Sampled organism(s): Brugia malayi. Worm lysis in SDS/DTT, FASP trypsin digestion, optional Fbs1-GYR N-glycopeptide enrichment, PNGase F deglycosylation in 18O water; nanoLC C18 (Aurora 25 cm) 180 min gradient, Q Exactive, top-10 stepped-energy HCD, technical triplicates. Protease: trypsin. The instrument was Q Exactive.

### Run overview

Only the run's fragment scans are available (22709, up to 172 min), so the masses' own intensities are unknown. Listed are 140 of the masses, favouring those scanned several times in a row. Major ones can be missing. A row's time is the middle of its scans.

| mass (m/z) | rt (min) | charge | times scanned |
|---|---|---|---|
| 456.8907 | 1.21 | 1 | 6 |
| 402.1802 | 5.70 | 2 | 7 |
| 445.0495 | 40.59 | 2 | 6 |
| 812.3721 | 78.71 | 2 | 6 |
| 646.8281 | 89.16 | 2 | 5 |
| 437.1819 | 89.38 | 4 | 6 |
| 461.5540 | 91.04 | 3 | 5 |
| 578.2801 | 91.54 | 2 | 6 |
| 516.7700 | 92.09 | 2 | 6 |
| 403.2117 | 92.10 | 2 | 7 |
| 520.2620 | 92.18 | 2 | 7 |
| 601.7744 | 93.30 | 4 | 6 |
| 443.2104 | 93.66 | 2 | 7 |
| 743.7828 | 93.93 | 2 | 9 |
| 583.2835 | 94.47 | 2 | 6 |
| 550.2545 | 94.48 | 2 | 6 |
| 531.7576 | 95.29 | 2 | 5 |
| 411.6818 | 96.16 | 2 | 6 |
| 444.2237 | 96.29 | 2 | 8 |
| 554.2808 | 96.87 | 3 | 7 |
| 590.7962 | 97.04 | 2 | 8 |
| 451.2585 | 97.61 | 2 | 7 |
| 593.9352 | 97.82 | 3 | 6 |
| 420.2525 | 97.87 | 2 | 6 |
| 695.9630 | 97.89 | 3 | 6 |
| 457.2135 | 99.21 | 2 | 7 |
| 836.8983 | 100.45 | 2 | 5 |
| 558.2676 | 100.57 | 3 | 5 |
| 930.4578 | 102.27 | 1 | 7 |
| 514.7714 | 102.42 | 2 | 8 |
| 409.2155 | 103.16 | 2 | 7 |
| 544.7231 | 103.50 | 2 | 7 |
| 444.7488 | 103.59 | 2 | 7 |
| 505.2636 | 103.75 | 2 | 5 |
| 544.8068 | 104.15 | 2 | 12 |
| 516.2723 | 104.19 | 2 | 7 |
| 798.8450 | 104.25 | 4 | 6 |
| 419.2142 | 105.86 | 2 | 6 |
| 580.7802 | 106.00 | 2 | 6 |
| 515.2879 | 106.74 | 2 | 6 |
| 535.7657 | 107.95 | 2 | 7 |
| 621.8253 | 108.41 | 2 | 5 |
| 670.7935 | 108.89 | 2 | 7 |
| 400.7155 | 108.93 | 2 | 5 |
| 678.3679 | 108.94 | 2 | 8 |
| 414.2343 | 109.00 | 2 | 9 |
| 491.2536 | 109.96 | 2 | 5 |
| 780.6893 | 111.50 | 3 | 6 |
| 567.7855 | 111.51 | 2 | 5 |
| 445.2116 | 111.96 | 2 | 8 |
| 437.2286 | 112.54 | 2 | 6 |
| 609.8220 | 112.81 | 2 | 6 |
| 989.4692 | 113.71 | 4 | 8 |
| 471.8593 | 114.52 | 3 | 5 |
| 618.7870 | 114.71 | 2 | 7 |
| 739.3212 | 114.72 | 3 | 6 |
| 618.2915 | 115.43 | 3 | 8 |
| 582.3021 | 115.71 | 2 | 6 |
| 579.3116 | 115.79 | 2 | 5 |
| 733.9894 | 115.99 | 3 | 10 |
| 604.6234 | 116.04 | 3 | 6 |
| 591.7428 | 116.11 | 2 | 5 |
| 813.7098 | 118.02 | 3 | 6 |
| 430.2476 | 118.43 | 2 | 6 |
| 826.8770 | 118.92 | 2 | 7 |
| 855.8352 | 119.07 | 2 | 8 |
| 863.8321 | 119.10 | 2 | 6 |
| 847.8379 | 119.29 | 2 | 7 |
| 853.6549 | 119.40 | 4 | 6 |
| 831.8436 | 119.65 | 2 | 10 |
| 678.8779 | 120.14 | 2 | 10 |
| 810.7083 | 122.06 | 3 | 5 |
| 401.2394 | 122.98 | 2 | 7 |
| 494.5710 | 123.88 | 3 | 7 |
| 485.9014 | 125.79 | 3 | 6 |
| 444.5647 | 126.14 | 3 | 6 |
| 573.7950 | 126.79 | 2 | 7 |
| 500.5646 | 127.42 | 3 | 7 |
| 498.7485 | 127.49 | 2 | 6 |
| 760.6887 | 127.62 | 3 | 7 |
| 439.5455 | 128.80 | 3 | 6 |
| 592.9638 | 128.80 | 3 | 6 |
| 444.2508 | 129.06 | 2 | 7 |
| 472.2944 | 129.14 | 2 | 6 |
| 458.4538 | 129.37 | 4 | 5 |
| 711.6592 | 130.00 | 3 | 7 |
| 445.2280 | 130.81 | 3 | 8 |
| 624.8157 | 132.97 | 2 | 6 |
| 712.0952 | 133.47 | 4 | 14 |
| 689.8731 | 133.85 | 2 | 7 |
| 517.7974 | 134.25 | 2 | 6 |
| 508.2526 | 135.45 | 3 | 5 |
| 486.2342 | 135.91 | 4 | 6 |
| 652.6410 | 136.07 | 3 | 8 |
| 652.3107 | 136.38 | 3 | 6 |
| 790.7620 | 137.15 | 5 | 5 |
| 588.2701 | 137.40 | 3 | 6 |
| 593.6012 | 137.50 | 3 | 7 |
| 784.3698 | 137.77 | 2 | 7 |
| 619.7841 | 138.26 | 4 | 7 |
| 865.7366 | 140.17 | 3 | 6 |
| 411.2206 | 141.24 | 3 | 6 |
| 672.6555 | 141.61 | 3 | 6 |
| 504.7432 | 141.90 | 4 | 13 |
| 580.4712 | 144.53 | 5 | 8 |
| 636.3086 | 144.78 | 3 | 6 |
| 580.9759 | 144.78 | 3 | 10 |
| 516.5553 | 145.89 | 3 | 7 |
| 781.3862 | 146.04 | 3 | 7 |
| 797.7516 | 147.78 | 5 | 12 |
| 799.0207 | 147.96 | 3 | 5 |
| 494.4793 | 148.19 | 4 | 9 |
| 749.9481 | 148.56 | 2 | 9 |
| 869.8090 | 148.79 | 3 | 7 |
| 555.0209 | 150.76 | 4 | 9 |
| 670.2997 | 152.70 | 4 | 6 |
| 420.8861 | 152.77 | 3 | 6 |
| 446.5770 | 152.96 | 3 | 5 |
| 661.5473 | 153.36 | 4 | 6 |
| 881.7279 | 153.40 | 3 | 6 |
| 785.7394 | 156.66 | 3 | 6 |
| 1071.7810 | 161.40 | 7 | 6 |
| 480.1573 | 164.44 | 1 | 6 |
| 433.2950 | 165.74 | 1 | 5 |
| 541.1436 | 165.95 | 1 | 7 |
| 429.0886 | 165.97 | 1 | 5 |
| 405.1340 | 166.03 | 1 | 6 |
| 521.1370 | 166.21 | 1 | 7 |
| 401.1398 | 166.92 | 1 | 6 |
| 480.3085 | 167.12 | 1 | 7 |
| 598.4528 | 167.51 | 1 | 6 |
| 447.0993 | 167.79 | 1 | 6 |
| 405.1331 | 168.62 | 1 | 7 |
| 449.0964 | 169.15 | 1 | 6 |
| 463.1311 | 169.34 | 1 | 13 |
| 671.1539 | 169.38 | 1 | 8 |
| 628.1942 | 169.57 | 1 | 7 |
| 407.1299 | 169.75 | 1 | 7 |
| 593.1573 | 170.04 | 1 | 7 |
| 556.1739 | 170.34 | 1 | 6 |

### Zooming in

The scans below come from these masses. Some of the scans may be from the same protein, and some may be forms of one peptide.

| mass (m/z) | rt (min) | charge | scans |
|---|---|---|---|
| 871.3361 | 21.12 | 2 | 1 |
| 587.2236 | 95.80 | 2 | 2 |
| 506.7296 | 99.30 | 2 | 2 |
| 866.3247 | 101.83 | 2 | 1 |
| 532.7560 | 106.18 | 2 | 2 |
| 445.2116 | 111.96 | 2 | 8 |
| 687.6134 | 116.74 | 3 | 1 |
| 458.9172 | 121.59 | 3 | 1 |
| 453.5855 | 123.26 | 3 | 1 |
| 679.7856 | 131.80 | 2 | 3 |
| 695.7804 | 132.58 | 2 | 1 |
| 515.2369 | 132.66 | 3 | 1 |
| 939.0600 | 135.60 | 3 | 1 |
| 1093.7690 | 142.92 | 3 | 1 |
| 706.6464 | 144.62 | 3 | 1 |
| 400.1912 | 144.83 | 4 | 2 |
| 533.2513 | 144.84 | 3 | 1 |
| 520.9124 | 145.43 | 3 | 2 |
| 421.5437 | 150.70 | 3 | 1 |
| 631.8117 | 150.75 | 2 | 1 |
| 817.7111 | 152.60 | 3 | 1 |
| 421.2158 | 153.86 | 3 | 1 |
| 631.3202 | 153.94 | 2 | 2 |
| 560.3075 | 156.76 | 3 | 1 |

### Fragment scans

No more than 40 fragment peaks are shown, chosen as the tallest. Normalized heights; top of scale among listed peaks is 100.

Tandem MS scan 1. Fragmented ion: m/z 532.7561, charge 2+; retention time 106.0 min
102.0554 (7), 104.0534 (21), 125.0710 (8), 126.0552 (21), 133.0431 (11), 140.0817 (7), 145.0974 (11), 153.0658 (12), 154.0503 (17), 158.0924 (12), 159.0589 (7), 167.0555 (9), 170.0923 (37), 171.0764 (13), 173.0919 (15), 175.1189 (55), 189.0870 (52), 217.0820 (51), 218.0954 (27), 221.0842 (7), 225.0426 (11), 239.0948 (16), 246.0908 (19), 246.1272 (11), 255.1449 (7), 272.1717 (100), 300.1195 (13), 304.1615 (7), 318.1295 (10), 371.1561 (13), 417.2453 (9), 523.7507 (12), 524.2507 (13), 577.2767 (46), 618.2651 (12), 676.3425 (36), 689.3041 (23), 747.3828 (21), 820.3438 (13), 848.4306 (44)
Best candidate: SETAVC(+57.02)LER
Chance of being right: 99%
Identified fragments:
  175.1189 y1
  189.0870 a2
  217.0820 b2
  577.2767 y4
  848.4306 y7
  676.3425 y5
  747.3828 y6
  173.0919 internal TA
  300.1195 b3-18
  524.2507 precursor-18(2+) 13C
  371.1561 b4-18
  523.7507 precursor-18(2+)
  158.0924 y1-17
  133.0431 immonium C(cam)
  145.0974 internal TA-28
  318.1295 b3
  417.2453 y3
  304.1615 y2
  102.0554 immonium E

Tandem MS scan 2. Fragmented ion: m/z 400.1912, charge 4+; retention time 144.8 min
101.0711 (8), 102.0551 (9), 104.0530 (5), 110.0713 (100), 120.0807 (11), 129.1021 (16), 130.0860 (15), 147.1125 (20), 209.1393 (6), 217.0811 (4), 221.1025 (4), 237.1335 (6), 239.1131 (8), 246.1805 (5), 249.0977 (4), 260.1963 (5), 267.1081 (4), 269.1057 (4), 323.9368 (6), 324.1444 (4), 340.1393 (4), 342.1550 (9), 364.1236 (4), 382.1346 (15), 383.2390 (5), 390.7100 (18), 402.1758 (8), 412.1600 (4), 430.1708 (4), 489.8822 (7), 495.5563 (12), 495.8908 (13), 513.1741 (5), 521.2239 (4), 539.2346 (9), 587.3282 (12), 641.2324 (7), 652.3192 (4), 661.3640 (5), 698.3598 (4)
Best candidate: IDEHMQEQGFHVK
Chance of being right: 90%
Identified fragments:
  110.0713 immonium H
  147.1125 y1
  129.1021 y1-18
  382.1346 internal DEH
  130.0860 y1-17
  495.8908 y12(3+) 13C
  495.5563 y12(3+)
  587.3282 y5
  120.0807 immonium F
  342.1550 internal GFH
  102.0551 immonium E
  239.1131 internal EH-28
  101.0711 immonium Q
  237.1335 internal HV
  209.1393 internal HV-28
  104.0530 immonium M
  246.1805 y2
  513.1741 internal DEHM
  383.2390 y3
  249.0977 internal EH-18
  364.1236 internal DEH-18
  698.3598 y6-17
  267.1081 internal EH
  269.1057 internal HM

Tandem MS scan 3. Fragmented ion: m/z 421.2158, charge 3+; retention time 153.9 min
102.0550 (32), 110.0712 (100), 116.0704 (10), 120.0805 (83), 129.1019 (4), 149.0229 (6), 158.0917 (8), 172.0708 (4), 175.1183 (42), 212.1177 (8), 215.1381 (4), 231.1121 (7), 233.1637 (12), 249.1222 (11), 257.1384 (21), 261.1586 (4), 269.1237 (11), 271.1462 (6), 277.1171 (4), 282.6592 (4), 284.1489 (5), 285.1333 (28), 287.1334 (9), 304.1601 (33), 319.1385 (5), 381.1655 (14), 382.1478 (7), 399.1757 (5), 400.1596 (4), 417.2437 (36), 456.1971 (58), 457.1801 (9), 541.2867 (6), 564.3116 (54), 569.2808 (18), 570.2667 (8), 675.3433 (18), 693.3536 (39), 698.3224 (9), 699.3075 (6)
Best candidate: HFNGIEFIER
Chance of being right: 99%
Identified fragments:
  110.0712 immonium H
  120.0805 immonium F
  456.1971 b4
  564.3116 y4
  175.1183 y1
  693.3536 y5
  417.2437 y3
  304.1601 y2
  102.0550 immonium E
  285.1333 b2
  257.1384 a2
  569.2808 b5
  675.3433 y5-18
  381.1655 b3-18
  233.1637 internal FI-28
  249.1222 internal EF-28
  287.1334 y2-17
  698.3224 b6
  158.0917 y1-17
  382.1478 b3-17
  541.2867 a5
  399.1757 b3
  319.1385 internal FNG
  277.1171 internal EF
  282.6592 y4(2+)
  261.1586 internal FI
  172.0708 internal NG

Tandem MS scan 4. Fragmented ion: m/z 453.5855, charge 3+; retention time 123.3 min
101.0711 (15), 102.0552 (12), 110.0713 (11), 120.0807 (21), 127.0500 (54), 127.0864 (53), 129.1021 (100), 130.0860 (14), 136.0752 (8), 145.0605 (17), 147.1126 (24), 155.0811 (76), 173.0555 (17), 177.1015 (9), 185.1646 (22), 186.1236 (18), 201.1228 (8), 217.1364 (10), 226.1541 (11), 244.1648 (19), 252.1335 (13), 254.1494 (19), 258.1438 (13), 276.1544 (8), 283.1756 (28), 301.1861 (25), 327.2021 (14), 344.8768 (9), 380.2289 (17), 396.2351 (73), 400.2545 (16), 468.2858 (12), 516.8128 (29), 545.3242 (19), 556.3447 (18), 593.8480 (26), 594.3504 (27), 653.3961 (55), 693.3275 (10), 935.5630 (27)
Best candidate: GDPGPPGKPGVVGPK
Chance of being right: 99%
Identified fragments:
  129.1021 y1-18
  396.2351 y13(3+)
  653.3961 y7
  516.8128 y11(2+)
  283.1756 y3-18
  935.5630 y10
  594.3504 y13(2+) 13C
  593.8480 y13(2+)
  301.1861 y3
  147.1126 y1
  254.1494 internal PGV
  545.3242 y12(2+)
  244.1648 y2
  556.3447 y6
  173.0555 b2
  380.2289 internal PPGK
  145.0605 a2
  400.2545 y4
  327.2021 y7(2+)
  130.0860 y1-17
  252.1335 internal PGP
  468.2858 y10(2+)
  226.1541 y2-18

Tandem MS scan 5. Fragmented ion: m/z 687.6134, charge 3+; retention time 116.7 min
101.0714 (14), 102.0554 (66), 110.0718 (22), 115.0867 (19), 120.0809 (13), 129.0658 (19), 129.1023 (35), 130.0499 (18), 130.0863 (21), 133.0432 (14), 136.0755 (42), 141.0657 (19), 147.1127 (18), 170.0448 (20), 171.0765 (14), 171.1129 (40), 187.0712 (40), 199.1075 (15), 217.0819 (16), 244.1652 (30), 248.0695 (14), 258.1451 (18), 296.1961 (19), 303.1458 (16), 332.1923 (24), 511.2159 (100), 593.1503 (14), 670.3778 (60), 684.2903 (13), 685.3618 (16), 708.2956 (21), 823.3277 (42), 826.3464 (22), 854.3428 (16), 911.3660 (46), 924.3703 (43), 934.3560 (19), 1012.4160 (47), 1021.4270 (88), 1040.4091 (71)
Best candidate: YREC(+57.02)SSAGEPTDSC(+57.02)EGQK
Chance of being right: 90%
Identified fragments:
  511.2159 y9(2+)
  1021.4270 y9
  1040.4091 b9
  102.0554 immonium E
  1012.4160 a9
  911.3660 b8
  924.3703 y8
  823.3277 y7
  136.0755 immonium Y
  171.1129 internal PT-28
  187.0712 internal GE
  129.1023 y1-18
  332.1923 y3
  826.3464 a7
  708.2956 y6
  130.0863 y1-17
  129.0658 internal AG
  258.1451 y2-17
  147.1127 y1
  854.3428 b7
  303.1458 b2-17
  217.0819 internal TD
  199.1075 internal PT
  133.0432 immonium C(cam)
  101.0714 immonium Q
  248.0695 internal C(+57.02)S

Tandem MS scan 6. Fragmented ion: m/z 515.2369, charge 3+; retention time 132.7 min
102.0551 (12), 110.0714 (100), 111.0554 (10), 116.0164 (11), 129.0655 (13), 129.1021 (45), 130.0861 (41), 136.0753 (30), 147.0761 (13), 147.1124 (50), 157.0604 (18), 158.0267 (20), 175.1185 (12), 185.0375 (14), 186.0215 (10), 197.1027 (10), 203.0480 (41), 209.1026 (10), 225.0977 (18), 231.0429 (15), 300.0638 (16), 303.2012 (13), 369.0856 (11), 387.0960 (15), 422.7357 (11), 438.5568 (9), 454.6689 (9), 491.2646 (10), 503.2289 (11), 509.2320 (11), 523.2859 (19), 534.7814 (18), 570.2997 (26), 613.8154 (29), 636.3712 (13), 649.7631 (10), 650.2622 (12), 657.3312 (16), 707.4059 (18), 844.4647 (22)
Best candidate: C(+39.99)SSSASHHALGYGVK
Chance of being right: 75%
Identified fragments:
  110.0714 immonium H
  147.1124 y1
  129.1021 y1-18
  130.0861 y1-17
  203.0480 a2
  136.0753 immonium Y
  613.8154 y12(2+)
  570.2997 y11(2+)
  844.4647 y8
  523.2859 y5
  707.4059 y7
  225.0977 internal SH
  534.7814 y10(2+)
  657.3312 y13(2+)
  300.0638 b3-18
  387.0960 b4-18
  231.0429 b2
  636.3712 y6
  303.2012 y3
  650.2622 b13(2+) 13C
  422.7357 y8(2+)
  116.0164 a1
  509.2320 precursor-18(3+)
  209.1026 internal HA
  197.1027 internal SH-28
  491.2646 y9(2+)
  649.7631 b13(2+)
  438.5568 y13(3+)
  454.6689 b9(2+)

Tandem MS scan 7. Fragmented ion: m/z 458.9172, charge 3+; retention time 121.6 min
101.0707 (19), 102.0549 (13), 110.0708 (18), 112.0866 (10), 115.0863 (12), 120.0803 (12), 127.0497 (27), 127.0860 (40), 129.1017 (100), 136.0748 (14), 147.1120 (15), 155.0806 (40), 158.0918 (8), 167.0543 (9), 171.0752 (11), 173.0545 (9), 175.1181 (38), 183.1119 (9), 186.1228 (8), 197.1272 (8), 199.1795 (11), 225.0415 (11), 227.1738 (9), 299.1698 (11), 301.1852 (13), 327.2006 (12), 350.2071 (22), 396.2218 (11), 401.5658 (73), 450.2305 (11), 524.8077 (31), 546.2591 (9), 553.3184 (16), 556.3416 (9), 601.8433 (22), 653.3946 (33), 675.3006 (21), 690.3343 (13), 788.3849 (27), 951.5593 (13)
Relative to scan 4, the neutral mass is about 16.00 Da heavier. The peaks in common include scan 4's b2, y1, y3, y6, y7 and y7(2+). Moved by the same mass, divided by the ion's charge: scan 4's y10 to 951.5593, y11(2+) to 524.8077, y12(2+) to 553.3184, y13(2+) to 601.8433, y13(3+) to 401.5658.
Best candidate: GDPGPP(+15.99)GKPGVVGPK
Chance of being right: 70%
Identified fragments:
  129.1017 y1-18
  401.5658 y13(3+)
  653.3946 y7
  524.8077 y11(2+)
  601.8433 y13(2+)
  553.3184 y12(2+)
  147.1120 y1
  951.5593 y10
  301.1852 y3
  327.2006 y7(2+)
  299.1698 internal P(+15.99)GK
  396.2218 internal PP(+15.99)GK
  556.3416 y6
  173.0545 b2

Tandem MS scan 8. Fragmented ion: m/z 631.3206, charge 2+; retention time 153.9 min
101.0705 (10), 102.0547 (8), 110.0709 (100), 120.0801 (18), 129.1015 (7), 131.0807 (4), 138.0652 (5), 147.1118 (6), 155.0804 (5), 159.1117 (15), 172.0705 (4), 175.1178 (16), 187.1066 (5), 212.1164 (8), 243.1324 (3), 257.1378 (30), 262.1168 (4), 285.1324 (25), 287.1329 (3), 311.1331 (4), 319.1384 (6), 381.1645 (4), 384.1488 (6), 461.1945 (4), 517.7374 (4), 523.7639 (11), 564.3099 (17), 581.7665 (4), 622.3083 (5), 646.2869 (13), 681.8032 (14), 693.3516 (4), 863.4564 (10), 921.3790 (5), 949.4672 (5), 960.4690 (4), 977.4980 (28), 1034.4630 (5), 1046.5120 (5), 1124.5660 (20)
The same neutral mass as scan 3, in a different charge state and at about the same time. Shared peaks include scan 3's b2, y1, y4 and y5.
Best candidate: HFNGIEFIER
Chance of being right: 99%
Identified fragments:
  110.0709 immonium H
  257.1378 a2
  977.4980 y8
  285.1324 b2
  1124.5660 y9
  120.0801 immonium F
  564.3099 y4
  175.1178 y1
  863.4564 y7
  102.0547 immonium E
  319.1384 internal FNG
  622.3083 precursor-18(2+)
  381.1645 b3-18
  960.4690 y8-17
  262.1168 internal FN
  693.3516 y5
  172.0705 internal NG
  287.1329 y2-17
  243.1324 internal IE

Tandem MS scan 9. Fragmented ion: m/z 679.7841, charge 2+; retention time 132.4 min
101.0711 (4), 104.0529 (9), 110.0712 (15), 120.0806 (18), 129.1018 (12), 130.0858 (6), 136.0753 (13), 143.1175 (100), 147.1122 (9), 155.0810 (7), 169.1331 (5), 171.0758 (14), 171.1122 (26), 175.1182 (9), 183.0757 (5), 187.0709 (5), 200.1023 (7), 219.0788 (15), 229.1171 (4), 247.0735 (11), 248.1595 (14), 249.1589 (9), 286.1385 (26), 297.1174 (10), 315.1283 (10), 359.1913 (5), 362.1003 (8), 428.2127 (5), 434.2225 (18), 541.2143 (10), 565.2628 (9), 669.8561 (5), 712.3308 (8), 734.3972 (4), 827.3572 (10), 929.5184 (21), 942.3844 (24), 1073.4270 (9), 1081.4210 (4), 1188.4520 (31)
Best candidate: GIDMDDFMGETK
Chance of being right: 99%
Identified fragments:
  143.1175 a2
  1188.4520 y10
  171.1122 b2
  286.1385 b3
  942.3844 y8
  120.0806 immonium F
  434.2225 y4
  219.0788 internal DM-28
  248.1595 y2
  129.1018 y1-18
  247.0735 internal DM
  827.3572 y7
  1073.4270 y9
  104.0529 immonium M
  147.1122 y1
  565.2628 y5
  362.1003 internal DMD
  712.3308 y6
  130.0858 y1-17
  359.1913 y3-18
  187.0709 internal GE
  229.1171 internal ID

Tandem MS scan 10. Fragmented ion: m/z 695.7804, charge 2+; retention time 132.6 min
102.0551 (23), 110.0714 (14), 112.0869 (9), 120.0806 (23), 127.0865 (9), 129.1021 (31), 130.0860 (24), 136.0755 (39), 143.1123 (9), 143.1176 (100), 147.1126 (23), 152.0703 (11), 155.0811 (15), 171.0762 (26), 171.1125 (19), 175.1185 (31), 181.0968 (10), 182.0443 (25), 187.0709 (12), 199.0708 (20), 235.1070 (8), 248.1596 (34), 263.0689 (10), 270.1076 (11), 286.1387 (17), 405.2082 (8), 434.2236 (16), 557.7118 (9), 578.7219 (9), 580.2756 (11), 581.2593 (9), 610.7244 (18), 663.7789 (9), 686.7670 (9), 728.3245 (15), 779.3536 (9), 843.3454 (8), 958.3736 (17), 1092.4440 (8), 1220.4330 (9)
Against scan 9, this peptide measures about 31.99 Da heavier. The peaks in common include scan 9's b2, b3, y1, y2 and y4. Shifted by that mass: that scan's y10 to 1220.4330.
Best candidate: GIDM(+15.99)DDFM(+15.99)GETK
Chance of being right: 99%
Identified fragments:
  143.1176 a2
  248.1596 y2
  129.1021 y1-18
  130.0860 y1-17
  102.0551 immonium E
  147.1126 y1
  120.0806 immonium F
  171.1125 b2
  610.7244 y10(2+)
  958.3736 y8
  286.1387 b3
  434.2236 y4
  728.3245 y6
  187.0709 internal GE
  263.0689 internal DM(+15.99)
  779.3536 y7-64
  578.7219 y10-64(2+)
  663.7789 precursor-64(2+)
  686.7670 precursor-18(2+)
  581.2593 y5
  1220.4330 y10
  843.3454 y7

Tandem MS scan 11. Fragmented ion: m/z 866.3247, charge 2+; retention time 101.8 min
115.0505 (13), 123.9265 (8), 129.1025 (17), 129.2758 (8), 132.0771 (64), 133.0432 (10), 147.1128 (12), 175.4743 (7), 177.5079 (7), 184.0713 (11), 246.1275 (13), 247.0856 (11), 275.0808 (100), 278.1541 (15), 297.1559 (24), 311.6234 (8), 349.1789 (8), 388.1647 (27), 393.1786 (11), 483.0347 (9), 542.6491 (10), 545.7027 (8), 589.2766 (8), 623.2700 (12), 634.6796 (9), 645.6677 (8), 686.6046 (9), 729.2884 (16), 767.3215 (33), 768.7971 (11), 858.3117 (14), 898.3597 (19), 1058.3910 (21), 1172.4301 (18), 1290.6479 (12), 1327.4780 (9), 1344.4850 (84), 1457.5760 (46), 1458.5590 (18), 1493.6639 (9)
Best candidate: NC(+57.02)IGDNC(+57.02)MGSTEDMK
Chance of being right: 99%
Identified fragments:
  275.0808 b2
  1344.4850 y12
  1457.5760 y13
  767.3215 y7
  388.1647 b3
  1058.3910 y9
  898.3597 y8
  1172.4301 y10
  129.1025 y1-18
  729.2884 y13(2+)
  278.1541 y2
  623.2700 y5
  147.1128 y1
  247.0856 a2
  393.1786 y3
  133.0432 immonium C(cam)
  1327.4780 y12-17

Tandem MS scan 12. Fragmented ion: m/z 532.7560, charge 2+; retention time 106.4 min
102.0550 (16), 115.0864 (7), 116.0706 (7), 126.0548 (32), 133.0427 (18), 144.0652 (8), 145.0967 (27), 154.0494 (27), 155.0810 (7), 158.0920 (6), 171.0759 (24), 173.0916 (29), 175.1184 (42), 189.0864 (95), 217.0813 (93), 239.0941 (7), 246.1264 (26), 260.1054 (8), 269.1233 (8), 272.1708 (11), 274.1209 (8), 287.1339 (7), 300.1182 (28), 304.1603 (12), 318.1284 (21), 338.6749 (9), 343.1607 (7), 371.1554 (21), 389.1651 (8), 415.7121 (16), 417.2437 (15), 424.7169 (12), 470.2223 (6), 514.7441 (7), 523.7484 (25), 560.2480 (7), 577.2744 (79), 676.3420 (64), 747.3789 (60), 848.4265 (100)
Same precursor as scan 1 and at about the same time. Shared peaks include that scan's b3, y1, y2, y3, y4, y5, y6 and y7.
Best candidate: SETAVC(+57.02)LER
Chance of being right: 99%
Identified fragments:
  848.4265 y7
  189.0864 a2
  217.0813 b2
  577.2744 y4
  676.3420 y5
  747.3789 y6
  175.1184 y1
  173.0916 internal TA
  300.1182 b3-18
  145.0967 internal TA-28
  246.1264 internal C(+57.02)L-28
  523.7484 precursor-18(2+)
  318.1284 b3
  371.1554 b4-18
  133.0427 immonium C(cam)
  415.7121 y7-18(2+)
  102.0550 immonium E
  417.2437 y3
  304.1603 y2
  424.7169 y7(2+)
  338.6749 y5(2+)
  260.1054 internal VC(+57.02)
  274.1209 internal C(+57.02)L
  389.1651 b4
  560.2480 y4-17
  155.0810 internal TA-18
  287.1339 y2-17
  470.2223 b5-18
  158.0920 y1-17

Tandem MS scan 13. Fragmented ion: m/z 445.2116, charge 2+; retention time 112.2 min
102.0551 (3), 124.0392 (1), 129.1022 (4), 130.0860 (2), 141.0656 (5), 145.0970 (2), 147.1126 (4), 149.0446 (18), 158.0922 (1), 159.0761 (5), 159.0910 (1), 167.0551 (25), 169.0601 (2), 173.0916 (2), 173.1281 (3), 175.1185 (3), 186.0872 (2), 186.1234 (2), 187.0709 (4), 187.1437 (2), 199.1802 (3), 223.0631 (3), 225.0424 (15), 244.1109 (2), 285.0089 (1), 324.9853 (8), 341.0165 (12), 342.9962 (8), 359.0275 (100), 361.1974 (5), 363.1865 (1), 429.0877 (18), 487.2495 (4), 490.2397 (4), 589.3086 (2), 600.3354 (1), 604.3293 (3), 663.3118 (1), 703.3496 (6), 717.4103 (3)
Best candidate: GENVEWR
Chance of being right: 90%
Identified fragments:
  703.3496 y5
  361.1974 y2
  159.0761 a2
  490.2397 y3
  187.0709 b2
  102.0551 immonium E
  175.1185 y1
  589.3086 y4
  169.0601 b2-18
  158.0922 y1-17
  159.0910 immonium W

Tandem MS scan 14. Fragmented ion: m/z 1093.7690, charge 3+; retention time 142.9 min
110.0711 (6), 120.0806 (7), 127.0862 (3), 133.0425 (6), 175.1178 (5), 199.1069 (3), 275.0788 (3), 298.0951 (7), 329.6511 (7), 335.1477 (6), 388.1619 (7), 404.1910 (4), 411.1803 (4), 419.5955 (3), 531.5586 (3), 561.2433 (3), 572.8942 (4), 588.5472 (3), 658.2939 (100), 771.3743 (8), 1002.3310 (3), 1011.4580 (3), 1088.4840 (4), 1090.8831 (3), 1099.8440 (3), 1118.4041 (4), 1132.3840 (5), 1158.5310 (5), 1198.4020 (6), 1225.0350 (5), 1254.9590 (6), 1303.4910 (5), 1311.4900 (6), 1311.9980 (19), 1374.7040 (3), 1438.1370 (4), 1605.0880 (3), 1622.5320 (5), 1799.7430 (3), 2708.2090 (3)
Best candidate: HC(+57.02)IGEDEC(+57.02)MC(+57.02)SGDAQEEINC(+57.02)LLPPEC(+57.02)R
Chance of being right: 90%
Identified fragments:
  658.2939 y5
  1311.9980 b22(2+) 13C
  771.3743 y6
  329.6511 y5(2+)
  298.0951 b2
  388.1619 internal INC(+57.02)
  335.1477 y2
  1311.4900 b22(2+)
  1254.9590 b21(2+)
  133.0425 immonium C(cam)
  1198.4020 b20(2+)
  110.0711 immonium H
  175.1178 y1
  1622.5320 b14
  1158.5310 y9
  1132.3840 b9
  411.1803 b3
  1118.4041 b19(2+)
  561.2433 y4
  275.0788 internal NC(+57.02)

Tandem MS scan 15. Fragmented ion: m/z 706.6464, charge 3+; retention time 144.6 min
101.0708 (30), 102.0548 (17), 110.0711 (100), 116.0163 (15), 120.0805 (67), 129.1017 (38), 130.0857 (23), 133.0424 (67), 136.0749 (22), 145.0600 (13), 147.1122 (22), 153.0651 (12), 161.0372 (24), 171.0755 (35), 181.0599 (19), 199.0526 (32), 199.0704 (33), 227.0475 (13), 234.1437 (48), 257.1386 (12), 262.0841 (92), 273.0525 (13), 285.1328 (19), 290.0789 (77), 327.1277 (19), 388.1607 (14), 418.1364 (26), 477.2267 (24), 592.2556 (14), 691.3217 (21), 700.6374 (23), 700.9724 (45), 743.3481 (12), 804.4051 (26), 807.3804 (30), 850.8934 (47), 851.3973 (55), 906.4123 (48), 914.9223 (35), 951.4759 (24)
Best candidate: C(+57.02)EQSGAFSYHFIVDNESK
Chance of being right: 99%
Identified fragments:
  110.0711 immonium H
  262.0841 a2
  290.0789 b2
  133.0424 a1
  120.0805 immonium F
  851.3973 y15(2+) 13C
  906.4123 y16-17(2+)
  234.1437 y2
  850.8934 y15(2+)
  700.9724 precursor-17(3+)
  129.1017 y1-18
  914.9223 y16(2+)
  101.0708 immonium Q
  807.3804 y14(2+)
  418.1364 b3
  804.4051 y7
  951.4759 y8
  477.2267 y4
  130.0857 y1-17
  700.6374 precursor-18(3+)
  147.1122 y1
  136.0749 immonium Y
  691.3217 y6
  285.1328 internal HF
  102.0548 immonium E
  388.1607 internal SYH
  592.2556 y5
  145.0600 internal SG
  743.3481 y12(2+)
  257.1386 internal HF-28

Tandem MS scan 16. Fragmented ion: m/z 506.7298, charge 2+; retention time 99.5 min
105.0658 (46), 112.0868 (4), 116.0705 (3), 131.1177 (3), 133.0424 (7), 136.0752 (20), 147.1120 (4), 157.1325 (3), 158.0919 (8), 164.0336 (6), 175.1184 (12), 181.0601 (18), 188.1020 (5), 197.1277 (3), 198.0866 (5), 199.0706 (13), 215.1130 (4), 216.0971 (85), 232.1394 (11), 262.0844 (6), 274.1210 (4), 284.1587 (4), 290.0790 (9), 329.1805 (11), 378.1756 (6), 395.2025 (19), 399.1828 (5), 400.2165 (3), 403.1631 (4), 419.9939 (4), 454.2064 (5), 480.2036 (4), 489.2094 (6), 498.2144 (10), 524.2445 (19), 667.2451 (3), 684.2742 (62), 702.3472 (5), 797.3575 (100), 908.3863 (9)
Best candidate: SQLC(+57.02)EYGR
Chance of being right: 99%
Identified fragments:
  797.3575 y6
  216.0971 b2
  684.2742 y5
  136.0752 immonium Y
  524.2445 y4
  395.2025 y3
  199.0706 b2-17
  175.1184 y1
  232.1394 y2
  329.1805 b3
  498.2144 precursor-17(2+)
  290.0790 internal C(+57.02)E
  908.3863 y7-17
  158.0919 y1-17
  133.0424 immonium C(cam)
  489.2094 b4
  262.0844 internal C(+57.02)E-28
  378.1756 y3-17
  198.0866 b2-18
  188.1020 a2
  454.2064 y7-18(2+)
  399.1828 y6(2+)
  215.1130 y2-17
  274.1210 internal LC(+57.02)
  403.1631 internal LC(+57.02)E
  112.0868 immonium R-17
  667.2451 y5-17

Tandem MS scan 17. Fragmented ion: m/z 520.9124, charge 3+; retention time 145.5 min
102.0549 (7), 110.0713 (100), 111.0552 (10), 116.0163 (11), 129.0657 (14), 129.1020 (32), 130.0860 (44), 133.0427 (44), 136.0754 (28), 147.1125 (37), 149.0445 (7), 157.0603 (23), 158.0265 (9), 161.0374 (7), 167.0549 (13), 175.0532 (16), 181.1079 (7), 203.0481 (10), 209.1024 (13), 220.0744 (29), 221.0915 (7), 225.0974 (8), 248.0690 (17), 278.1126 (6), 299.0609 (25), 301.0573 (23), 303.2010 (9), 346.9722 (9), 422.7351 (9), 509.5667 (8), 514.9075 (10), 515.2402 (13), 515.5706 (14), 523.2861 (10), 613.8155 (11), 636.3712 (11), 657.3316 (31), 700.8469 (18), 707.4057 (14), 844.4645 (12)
Best candidate: C(+57.02)SSSASHHALGYGVK
Chance of being right: 99%
Identified fragments:
  110.0713 immonium H
  133.0427 a1
  130.0860 y1-17
  147.1125 y1
  129.1020 y1-18
  657.3316 y13(2+)
  220.0744 a2
  136.0754 immonium Y
  700.8469 y14(2+)
  248.0690 b2
  515.5706 precursor-17(3+) 13C
  707.4057 y7
  515.2402 precursor-17(3+)
  209.1024 internal HA
  844.4645 y8
  613.8155 y12(2+)
  636.3712 y6
  523.2861 y5
  514.9075 precursor-18(3+)
  422.7351 y8(2+)
  303.2010 y3
  225.0974 internal SH
  221.0915 internal GY
  181.1079 internal HA-28
  278.1126 internal GYG

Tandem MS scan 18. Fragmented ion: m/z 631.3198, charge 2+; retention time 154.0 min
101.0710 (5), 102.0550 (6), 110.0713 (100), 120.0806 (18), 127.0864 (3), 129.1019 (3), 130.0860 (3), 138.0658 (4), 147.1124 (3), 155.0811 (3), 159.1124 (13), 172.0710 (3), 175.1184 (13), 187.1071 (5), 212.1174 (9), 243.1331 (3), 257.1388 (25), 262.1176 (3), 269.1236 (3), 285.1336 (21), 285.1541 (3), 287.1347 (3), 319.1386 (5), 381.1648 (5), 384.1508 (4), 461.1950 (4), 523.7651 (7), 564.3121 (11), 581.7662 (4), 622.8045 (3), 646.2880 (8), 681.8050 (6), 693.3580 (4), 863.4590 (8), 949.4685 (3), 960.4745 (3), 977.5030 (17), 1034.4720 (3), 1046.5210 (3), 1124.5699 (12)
The same neutral mass as scan 3, at another charge and at about the same time. Recurring here: that scan's b2, y1, y4 and y5.
Best candidate: HFNGIEFIER
Chance of being right: 99%
Identified fragments:
  110.0713 immonium H
  257.1388 a2
  285.1336 b2
  120.0806 immonium F
  977.5030 y8
  175.1184 y1
  1124.5699 y9
  564.3121 y4
  863.4590 y7
  102.0550 immonium E
  319.1386 internal FNG
  381.1648 b3-18
  693.3580 y5
  262.1176 internal FN
  622.8045 precursor-17(2+)
  287.1347 y2-17
  172.0710 internal NG
  285.1541 internal NGI
  960.4745 y8-17
  243.1331 internal IE

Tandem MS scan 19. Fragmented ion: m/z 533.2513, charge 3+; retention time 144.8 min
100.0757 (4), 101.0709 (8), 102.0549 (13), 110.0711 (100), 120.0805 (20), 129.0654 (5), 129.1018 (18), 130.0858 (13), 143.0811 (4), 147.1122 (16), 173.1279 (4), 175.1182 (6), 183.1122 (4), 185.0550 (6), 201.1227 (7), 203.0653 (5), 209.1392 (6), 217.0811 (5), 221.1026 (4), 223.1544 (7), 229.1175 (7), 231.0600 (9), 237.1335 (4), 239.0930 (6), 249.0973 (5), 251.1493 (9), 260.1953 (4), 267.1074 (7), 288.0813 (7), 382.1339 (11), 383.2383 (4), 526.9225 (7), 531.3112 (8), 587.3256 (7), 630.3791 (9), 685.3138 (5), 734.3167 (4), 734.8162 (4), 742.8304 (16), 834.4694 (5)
Same neutral mass as scan 2, at another charge and at about the same time. Recurring here: that scan's y1, y3 and y5.
Best candidate: IDEHMQEQGFHVK
Chance of being right: 90%
Identified fragments:
  110.0711 immonium H
  120.0805 immonium F
  129.1018 y1-18
  742.8304 y12(2+)
  147.1122 y1
  102.0549 immonium E
  130.0858 y1-17
  382.1339 internal DEH
  101.0709 immonium Q
  201.1227 a2
  267.1074 internal EH
  587.3256 y5
  229.1175 b2
  209.1392 internal HV-28
  249.0973 internal EH-18
  685.3138 y11(2+)
  734.8162 y12-17(2+) 13C
  383.2383 y3
  734.3167 y12-17(2+)
  237.1335 internal HV

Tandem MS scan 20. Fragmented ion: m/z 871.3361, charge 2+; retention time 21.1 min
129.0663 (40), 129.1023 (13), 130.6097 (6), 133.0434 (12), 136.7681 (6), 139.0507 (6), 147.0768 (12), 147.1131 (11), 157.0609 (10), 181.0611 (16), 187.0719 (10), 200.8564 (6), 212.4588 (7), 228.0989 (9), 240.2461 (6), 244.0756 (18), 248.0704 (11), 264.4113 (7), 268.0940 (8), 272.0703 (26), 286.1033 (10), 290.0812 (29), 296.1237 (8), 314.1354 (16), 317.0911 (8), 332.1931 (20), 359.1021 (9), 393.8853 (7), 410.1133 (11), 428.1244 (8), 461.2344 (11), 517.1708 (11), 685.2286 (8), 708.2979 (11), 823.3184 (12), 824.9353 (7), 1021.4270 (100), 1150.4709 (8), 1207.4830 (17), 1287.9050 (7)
Relative to scan 5, the neutral mass is about 319.16 Da lighter. The peaks in common include scan 5's y1, y3, y6, y7 and y9.
Best candidate: EC(+57.02)SSAGEPTDSC(+57.02)EGQK
Chance of being right: 99%
Identified fragments:
  1021.4270 y9
  129.0663 internal AG
  290.0812 b2
  272.0703 b2-18
  332.1931 y3
  1207.4830 y11
  314.1354 internal PTD
  129.1023 y1-18
  133.0434 immonium C(cam)
  823.3184 y7
  517.1708 b5-18
  708.2979 y6
  147.1131 y1
  461.2344 y4
  248.0704 internal C(+57.02)S
  187.0719 internal GE
  359.1021 b3-18
  1150.4709 y10
  296.1237 internal PTD-18

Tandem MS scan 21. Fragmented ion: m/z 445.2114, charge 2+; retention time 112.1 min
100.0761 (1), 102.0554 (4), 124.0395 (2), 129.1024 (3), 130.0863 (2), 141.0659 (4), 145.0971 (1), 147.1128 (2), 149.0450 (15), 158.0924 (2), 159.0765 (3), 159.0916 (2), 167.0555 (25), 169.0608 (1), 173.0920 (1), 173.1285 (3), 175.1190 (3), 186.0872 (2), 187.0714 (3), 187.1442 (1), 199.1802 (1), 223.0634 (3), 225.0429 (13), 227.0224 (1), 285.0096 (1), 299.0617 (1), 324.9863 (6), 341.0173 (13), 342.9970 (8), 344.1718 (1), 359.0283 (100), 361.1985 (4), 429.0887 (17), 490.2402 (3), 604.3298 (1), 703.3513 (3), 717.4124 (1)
Same precursor as scan 13 and at about the same time. The peaks in common include that scan's b2, y1, y2, y3 and y5.
Best candidate: GENVEWR
Chance of being right: 90%
Identified fragments:
  102.0554 immonium E
  361.1985 y2
  159.0765 a2
  175.1190 y1
  490.2402 y3
  703.3513 y5
  187.0714 b2
  159.0916 immonium W
  158.0924 y1-17
  169.0608 b2-18
  344.1718 y2-17

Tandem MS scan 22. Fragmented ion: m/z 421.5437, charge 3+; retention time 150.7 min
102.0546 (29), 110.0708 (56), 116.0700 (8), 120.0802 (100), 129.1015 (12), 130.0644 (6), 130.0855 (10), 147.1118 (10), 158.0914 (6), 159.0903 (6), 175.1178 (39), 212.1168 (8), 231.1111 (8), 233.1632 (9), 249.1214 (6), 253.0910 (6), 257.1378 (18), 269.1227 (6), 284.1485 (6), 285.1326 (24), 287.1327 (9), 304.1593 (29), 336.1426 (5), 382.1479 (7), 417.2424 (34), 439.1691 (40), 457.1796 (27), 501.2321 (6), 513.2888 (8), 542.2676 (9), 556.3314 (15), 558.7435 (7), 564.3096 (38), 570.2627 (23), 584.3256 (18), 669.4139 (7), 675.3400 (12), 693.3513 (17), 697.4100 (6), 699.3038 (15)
Against scan 8, this peptide measures about 0.98 Da heavier. Shared peaks include that scan's b2, y1, y4 and y5.
Best candidate: HFN(+0.98)GIEFIER
Chance of being right: 99%
Identified fragments:
  120.0802 immonium F
  110.0708 immonium H
  439.1691 b4-18
  175.1178 y1
  564.3096 y4
  417.2424 y3
  102.0546 immonium E
  304.1593 y2
  457.1796 b4
  285.1326 b2
  570.2627 b5
  257.1378 a2
  693.3513 y5
  699.3038 b6
  675.3400 y5-18
  287.1327 y2-17
  542.2676 a5
  382.1479 b3-18
  158.0914 y1-17

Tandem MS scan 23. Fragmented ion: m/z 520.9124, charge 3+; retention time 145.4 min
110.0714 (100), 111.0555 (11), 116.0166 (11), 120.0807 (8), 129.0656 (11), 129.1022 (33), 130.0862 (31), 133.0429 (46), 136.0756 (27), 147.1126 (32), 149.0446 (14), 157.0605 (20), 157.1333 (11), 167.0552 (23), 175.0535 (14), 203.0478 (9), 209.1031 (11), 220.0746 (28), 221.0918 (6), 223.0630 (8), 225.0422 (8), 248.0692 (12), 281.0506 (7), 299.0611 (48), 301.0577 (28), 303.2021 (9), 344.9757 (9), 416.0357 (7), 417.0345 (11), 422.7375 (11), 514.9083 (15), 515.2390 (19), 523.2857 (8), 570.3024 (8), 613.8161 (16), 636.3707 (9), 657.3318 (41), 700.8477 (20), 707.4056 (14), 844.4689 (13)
Same precursor as scan 17 and at about the same time. The peaks in common include that scan's y5, y6, y7, y8, y8(2+), y12(2+), y13(2+) and y14(2+).
Best candidate: C(+57.02)SSSASHHALGYGVK
Chance of being right: 99%
Identified fragments:
  110.0714 immonium H
  133.0429 a1
  657.3318 y13(2+)
  129.1022 y1-18
  147.1126 y1
  130.0862 y1-17
  220.0746 a2
  136.0756 immonium Y
  700.8477 y14(2+)
  515.2390 precursor-17(3+)
  613.8161 y12(2+)
  514.9083 precursor-18(3+)
  707.4056 y7
  844.4689 y8
  248.0692 b2
  209.1031 internal HA
  422.7375 y8(2+)
  636.3707 y6
  303.2021 y3
  570.3024 y11(2+)
  523.2857 y5
  221.0918 internal GY

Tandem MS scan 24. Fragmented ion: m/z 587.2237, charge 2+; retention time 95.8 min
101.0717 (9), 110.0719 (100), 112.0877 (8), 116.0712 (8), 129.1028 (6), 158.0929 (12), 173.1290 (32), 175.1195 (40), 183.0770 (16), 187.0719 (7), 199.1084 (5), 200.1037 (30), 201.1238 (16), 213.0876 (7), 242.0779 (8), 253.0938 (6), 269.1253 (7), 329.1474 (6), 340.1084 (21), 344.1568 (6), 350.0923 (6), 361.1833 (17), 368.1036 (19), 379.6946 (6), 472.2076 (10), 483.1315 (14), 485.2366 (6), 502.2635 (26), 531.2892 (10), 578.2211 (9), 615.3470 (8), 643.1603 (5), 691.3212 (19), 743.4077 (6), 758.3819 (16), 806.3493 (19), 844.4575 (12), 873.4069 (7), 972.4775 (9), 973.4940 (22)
Best candidate: C(+39.99)SHDC(+57.02)GIGER
Chance of being right: 75%
Identified fragments:
  110.0719 immonium H
  175.1195 y1
  340.1084 a3
  806.3493 y7
  368.1036 b3
  691.3212 y6
  361.1833 y3
  483.1315 b4
  158.0929 y1-17
  531.2892 y5
  472.2076 y8(2+)
  578.2211 precursor-18(2+)
  112.0877 immonium R-17
  187.0719 internal GE
  344.1568 y3-17
  253.0938 internal HD
  350.0923 b3-18
  643.1603 b5

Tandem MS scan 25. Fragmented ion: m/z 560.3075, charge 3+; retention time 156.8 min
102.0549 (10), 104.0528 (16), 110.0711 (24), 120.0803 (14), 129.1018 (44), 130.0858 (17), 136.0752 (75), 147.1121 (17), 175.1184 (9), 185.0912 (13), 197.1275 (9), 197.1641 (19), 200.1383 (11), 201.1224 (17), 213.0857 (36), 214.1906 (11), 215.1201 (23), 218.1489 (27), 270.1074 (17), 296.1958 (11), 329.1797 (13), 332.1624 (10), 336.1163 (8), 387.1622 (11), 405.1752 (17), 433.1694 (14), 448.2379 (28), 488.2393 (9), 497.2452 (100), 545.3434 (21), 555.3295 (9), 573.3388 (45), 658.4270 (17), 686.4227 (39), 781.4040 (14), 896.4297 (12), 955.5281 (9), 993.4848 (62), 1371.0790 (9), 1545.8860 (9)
Best candidate: KISIMIPDGYITEAK
Chance of being right: 99%
Identified fragments:
  497.2452 y9(2+)
  136.0752 immonium Y
  993.4848 y9
  573.3388 b5
  129.1018 y1-18
  686.4227 b6
  213.0857 internal PD
  448.2379 y4
  218.1489 y2
  545.3434 a5
  201.1224 y2-17
  130.0858 y1-17
  658.4270 a6
  147.1121 y1
  270.1074 internal PDG
  104.0528 immonium M
  433.1694 internal PDGY
  781.4040 y7
  185.0912 internal PD-28
  329.1797 y3-18
  896.4297 y8
  214.1906 a2
  200.1383 y2-18
  102.0549 immonium E
  332.1624 internal SIM
  955.5281 b9
  555.3295 b5-18
  488.2393 y9-18(2+)
  336.1163 internal DGY

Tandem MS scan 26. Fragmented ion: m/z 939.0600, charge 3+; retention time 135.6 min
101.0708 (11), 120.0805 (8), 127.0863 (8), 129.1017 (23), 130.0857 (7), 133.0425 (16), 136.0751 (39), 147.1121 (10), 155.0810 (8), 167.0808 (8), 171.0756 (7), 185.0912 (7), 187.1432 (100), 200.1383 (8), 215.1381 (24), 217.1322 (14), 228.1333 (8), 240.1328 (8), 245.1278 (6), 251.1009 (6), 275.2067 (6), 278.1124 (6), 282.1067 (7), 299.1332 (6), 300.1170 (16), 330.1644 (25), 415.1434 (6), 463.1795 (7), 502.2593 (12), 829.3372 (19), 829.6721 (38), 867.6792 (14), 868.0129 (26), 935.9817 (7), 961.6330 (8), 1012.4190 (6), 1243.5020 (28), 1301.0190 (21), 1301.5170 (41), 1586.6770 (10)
Best candidate: TLDPSDYNYC(+57.02)PFYNQDDDSTEKK
Chance of being right: 90%
Identified fragments:
  187.1432 a2
  1301.5170 y21(2+) 13C
  136.0751 immonium Y
  829.6721 y20(3+) 13C
  1243.5020 y20(2+)
  868.0129 y21(3+) 13C
  330.1644 b3
  215.1381 b2
  129.1017 y1-18
  1301.0190 y21(2+)
  829.3372 y20(3+)
  133.0425 immonium C(cam)
  300.1170 internal DPS
  217.1322 internal PF-28
  867.6792 y21(3+)
  101.0708 immonium Q
  1586.6770 y13
  147.1121 y1
  167.0808 internal PS-18
  120.0805 immonium F
  185.0912 internal PS
  282.1067 internal DPS-18
  130.0857 y1-17
  463.1795 internal PSDY
  245.1278 internal PF
  278.1124 internal YN
  1012.4190 y16(2+)
  415.1434 internal DPSD
  275.2067 y2

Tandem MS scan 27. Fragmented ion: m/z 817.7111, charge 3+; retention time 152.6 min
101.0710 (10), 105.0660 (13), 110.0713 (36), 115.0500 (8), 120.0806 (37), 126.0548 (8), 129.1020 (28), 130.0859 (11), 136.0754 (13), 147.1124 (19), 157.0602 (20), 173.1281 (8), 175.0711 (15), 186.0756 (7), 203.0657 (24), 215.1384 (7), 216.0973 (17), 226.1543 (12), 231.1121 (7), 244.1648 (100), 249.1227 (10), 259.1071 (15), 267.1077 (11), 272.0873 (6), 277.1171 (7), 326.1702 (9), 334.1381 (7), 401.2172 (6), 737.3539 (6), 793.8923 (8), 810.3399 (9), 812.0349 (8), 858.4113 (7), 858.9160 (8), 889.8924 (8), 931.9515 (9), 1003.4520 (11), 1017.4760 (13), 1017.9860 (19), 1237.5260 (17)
Best candidate: SDSQGNFELSGYIHEMSPIDPK
Chance of being right: 90%
Identified fragments:
  244.1648 y2
  120.0806 immonium F
  110.0713 immonium H
  129.1020 y1-18
  203.0657 b2
  1017.9860 y18(2+) 13C
  147.1124 y1
  216.0973 internal SQ
  259.1071 internal FE-18
  175.0711 a2
  136.0754 immonium Y
  1017.4760 y18(2+)
  226.1543 y2-18
  267.1077 internal HE
  130.0859 y1-17
  249.1227 internal FE-28
  101.0710 immonium Q
  931.9515 y16(2+)
  326.1702 internal PID
  812.0349 precursor-17(3+)
  793.8923 y14(2+)
  858.9160 y15(2+) 13C
  277.1171 internal FE
  858.4113 y15(2+)
  737.3539 y13(2+)
  272.0873 b3-18

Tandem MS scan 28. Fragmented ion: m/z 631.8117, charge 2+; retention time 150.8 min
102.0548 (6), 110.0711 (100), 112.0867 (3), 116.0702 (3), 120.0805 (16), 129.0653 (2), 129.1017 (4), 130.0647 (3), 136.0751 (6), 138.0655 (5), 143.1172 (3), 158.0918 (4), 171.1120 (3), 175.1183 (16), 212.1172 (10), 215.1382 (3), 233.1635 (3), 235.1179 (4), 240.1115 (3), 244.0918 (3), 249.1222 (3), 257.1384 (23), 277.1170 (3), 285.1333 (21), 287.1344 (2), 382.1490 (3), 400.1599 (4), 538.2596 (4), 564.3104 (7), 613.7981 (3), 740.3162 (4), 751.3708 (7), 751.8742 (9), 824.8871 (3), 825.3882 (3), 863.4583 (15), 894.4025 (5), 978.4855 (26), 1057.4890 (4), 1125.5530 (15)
Same neutral mass as scan 22, at another charge and at about the same time. The peaks in common include scan 22's b2, y1 and y4.
Best candidate: HFN(+0.98)GIEFIER
Chance of being right: 99%
Identified fragments:
  110.0711 immonium H
  978.4855 y8
  257.1384 a2
  285.1333 b2
  120.0805 immonium F
  175.1183 y1
  1125.5530 y9
  863.4583 y7
  564.3104 y4
  102.0548 immonium E
  400.1599 b3
  158.0918 y1-17
  112.0867 immonium R-17
  171.1120 internal GI
  143.1172 internal GI-28
  382.1490 b3-18
  249.1222 internal EF-28
  277.1170 internal EF
  287.1344 y2-17

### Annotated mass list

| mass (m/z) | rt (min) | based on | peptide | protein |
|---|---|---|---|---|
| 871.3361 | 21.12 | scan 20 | EC(+57.02)SSAGEPTDSC(+57.02)EGQK | Bm5878 (A0A0H5S4B8) |
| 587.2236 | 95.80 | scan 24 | C(+39.99)SHDC(+57.02)GIGER (uncertain) | Bm5878 (A0A0H5S4B8), if the peptide is right |
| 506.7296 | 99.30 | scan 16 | SQLC(+57.02)EYGR | Bm5878 (A0A0H5S4B8) |
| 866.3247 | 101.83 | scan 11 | NC(+57.02)IGDNC(+57.02)MGSTEDMK | Bm5878 (A0A0H5S4B8) |
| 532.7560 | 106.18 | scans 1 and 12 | SETAVC(+57.02)LER | Bm5878 (A0A0H5S4B8) |
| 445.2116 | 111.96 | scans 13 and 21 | GENVEWR | Bm5878 (A0A0H5S4B8) |
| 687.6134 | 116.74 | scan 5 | YREC(+57.02)SSAGEPTDSC(+57.02)EGQK | Bm5878 (A0A0H5S4B8) |
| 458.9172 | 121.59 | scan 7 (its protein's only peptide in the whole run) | GDPGPP(+15.99)GKPGVVGPK (uncertain) | Bm9031 (A0A0J9XP86), if the peptide is right (rests on one peptide) |
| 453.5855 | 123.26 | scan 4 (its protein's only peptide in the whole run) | GDPGPPGKPGVVGPK | Bm9031 (A0A0J9XP86) (rests on one peptide) |
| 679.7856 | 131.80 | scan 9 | GIDMDDFMGETK | bma-ttr-5.3 |
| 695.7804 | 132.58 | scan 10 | GIDM(+15.99)DDFM(+15.99)GETK | bma-ttr-5.3 |
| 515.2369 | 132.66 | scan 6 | C(+39.99)SSSASHHALGYGVK (uncertain) | Bm5878 (A0A0H5S4B8), if the peptide is right |
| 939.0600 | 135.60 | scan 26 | TLDPSDYNYC(+57.02)PFYNQDDDSTEKK | Bma-agl-1 |
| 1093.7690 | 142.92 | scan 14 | HC(+57.02)IGEDEC(+57.02)MC(+57.02)SGDAQEEINC(+57.02)LLPPEC(+57.02)R | Bm5878 (A0A0H5S4B8) |
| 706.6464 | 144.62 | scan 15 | C(+57.02)EQSGAFSYHFIVDNESK | Bma-agl-1 |
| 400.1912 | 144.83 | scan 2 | IDEHMQEQGFHVK | Bma-agl-1 |
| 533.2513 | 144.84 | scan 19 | IDEHMQEQGFHVK | Bma-agl-1 |
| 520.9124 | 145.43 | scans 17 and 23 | C(+57.02)SSSASHHALGYGVK | Bm5878 (A0A0H5S4B8) |
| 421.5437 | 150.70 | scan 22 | HFN(+0.98)GIEFIER | Bma-agl-1 |
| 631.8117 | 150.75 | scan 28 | HFN(+0.98)GIEFIER | Bma-agl-1 |
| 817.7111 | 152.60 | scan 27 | SDSQGNFELSGYIHEMSPIDPK | bma-ttr-5.3 |
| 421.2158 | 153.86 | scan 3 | HFNGIEFIER | Bma-agl-1 |
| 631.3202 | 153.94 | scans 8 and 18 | HFNGIEFIER | Bma-agl-1 |
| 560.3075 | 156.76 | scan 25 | KISIMIPDGYITEAK | bma-ttr-5.3 |

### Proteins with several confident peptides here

- Scans 1, 5, 11, 12, 13, 14, 16, 17, 20, 21 and 23: 8 peptides of Bm5878 (Bm5878, A0A0H5S4B8). These scans cover residues 209-216, 223-237, 460-466, 691-705, 737-763 and 1039-1065 of its 1066 residues. Scans 6 and 24 may belong here too.
- Scans 2, 3, 8, 15, 18, 19, 22, 26 and 28: 4 peptides of Glycogen debranching enzyme (Bma-agl-1, A0A4E9FDA3). These scans cover residues 86-103, 1173-1182, 1188-1200 and 1368-1390 of its 1495 residues.
- Scans 9, 10, 25 and 27: 3 peptides of Bm6061 (bma-ttr-5.3, A0A0J9Y7E7). These scans cover residues 55-88 and 105-119 of its 145 residues.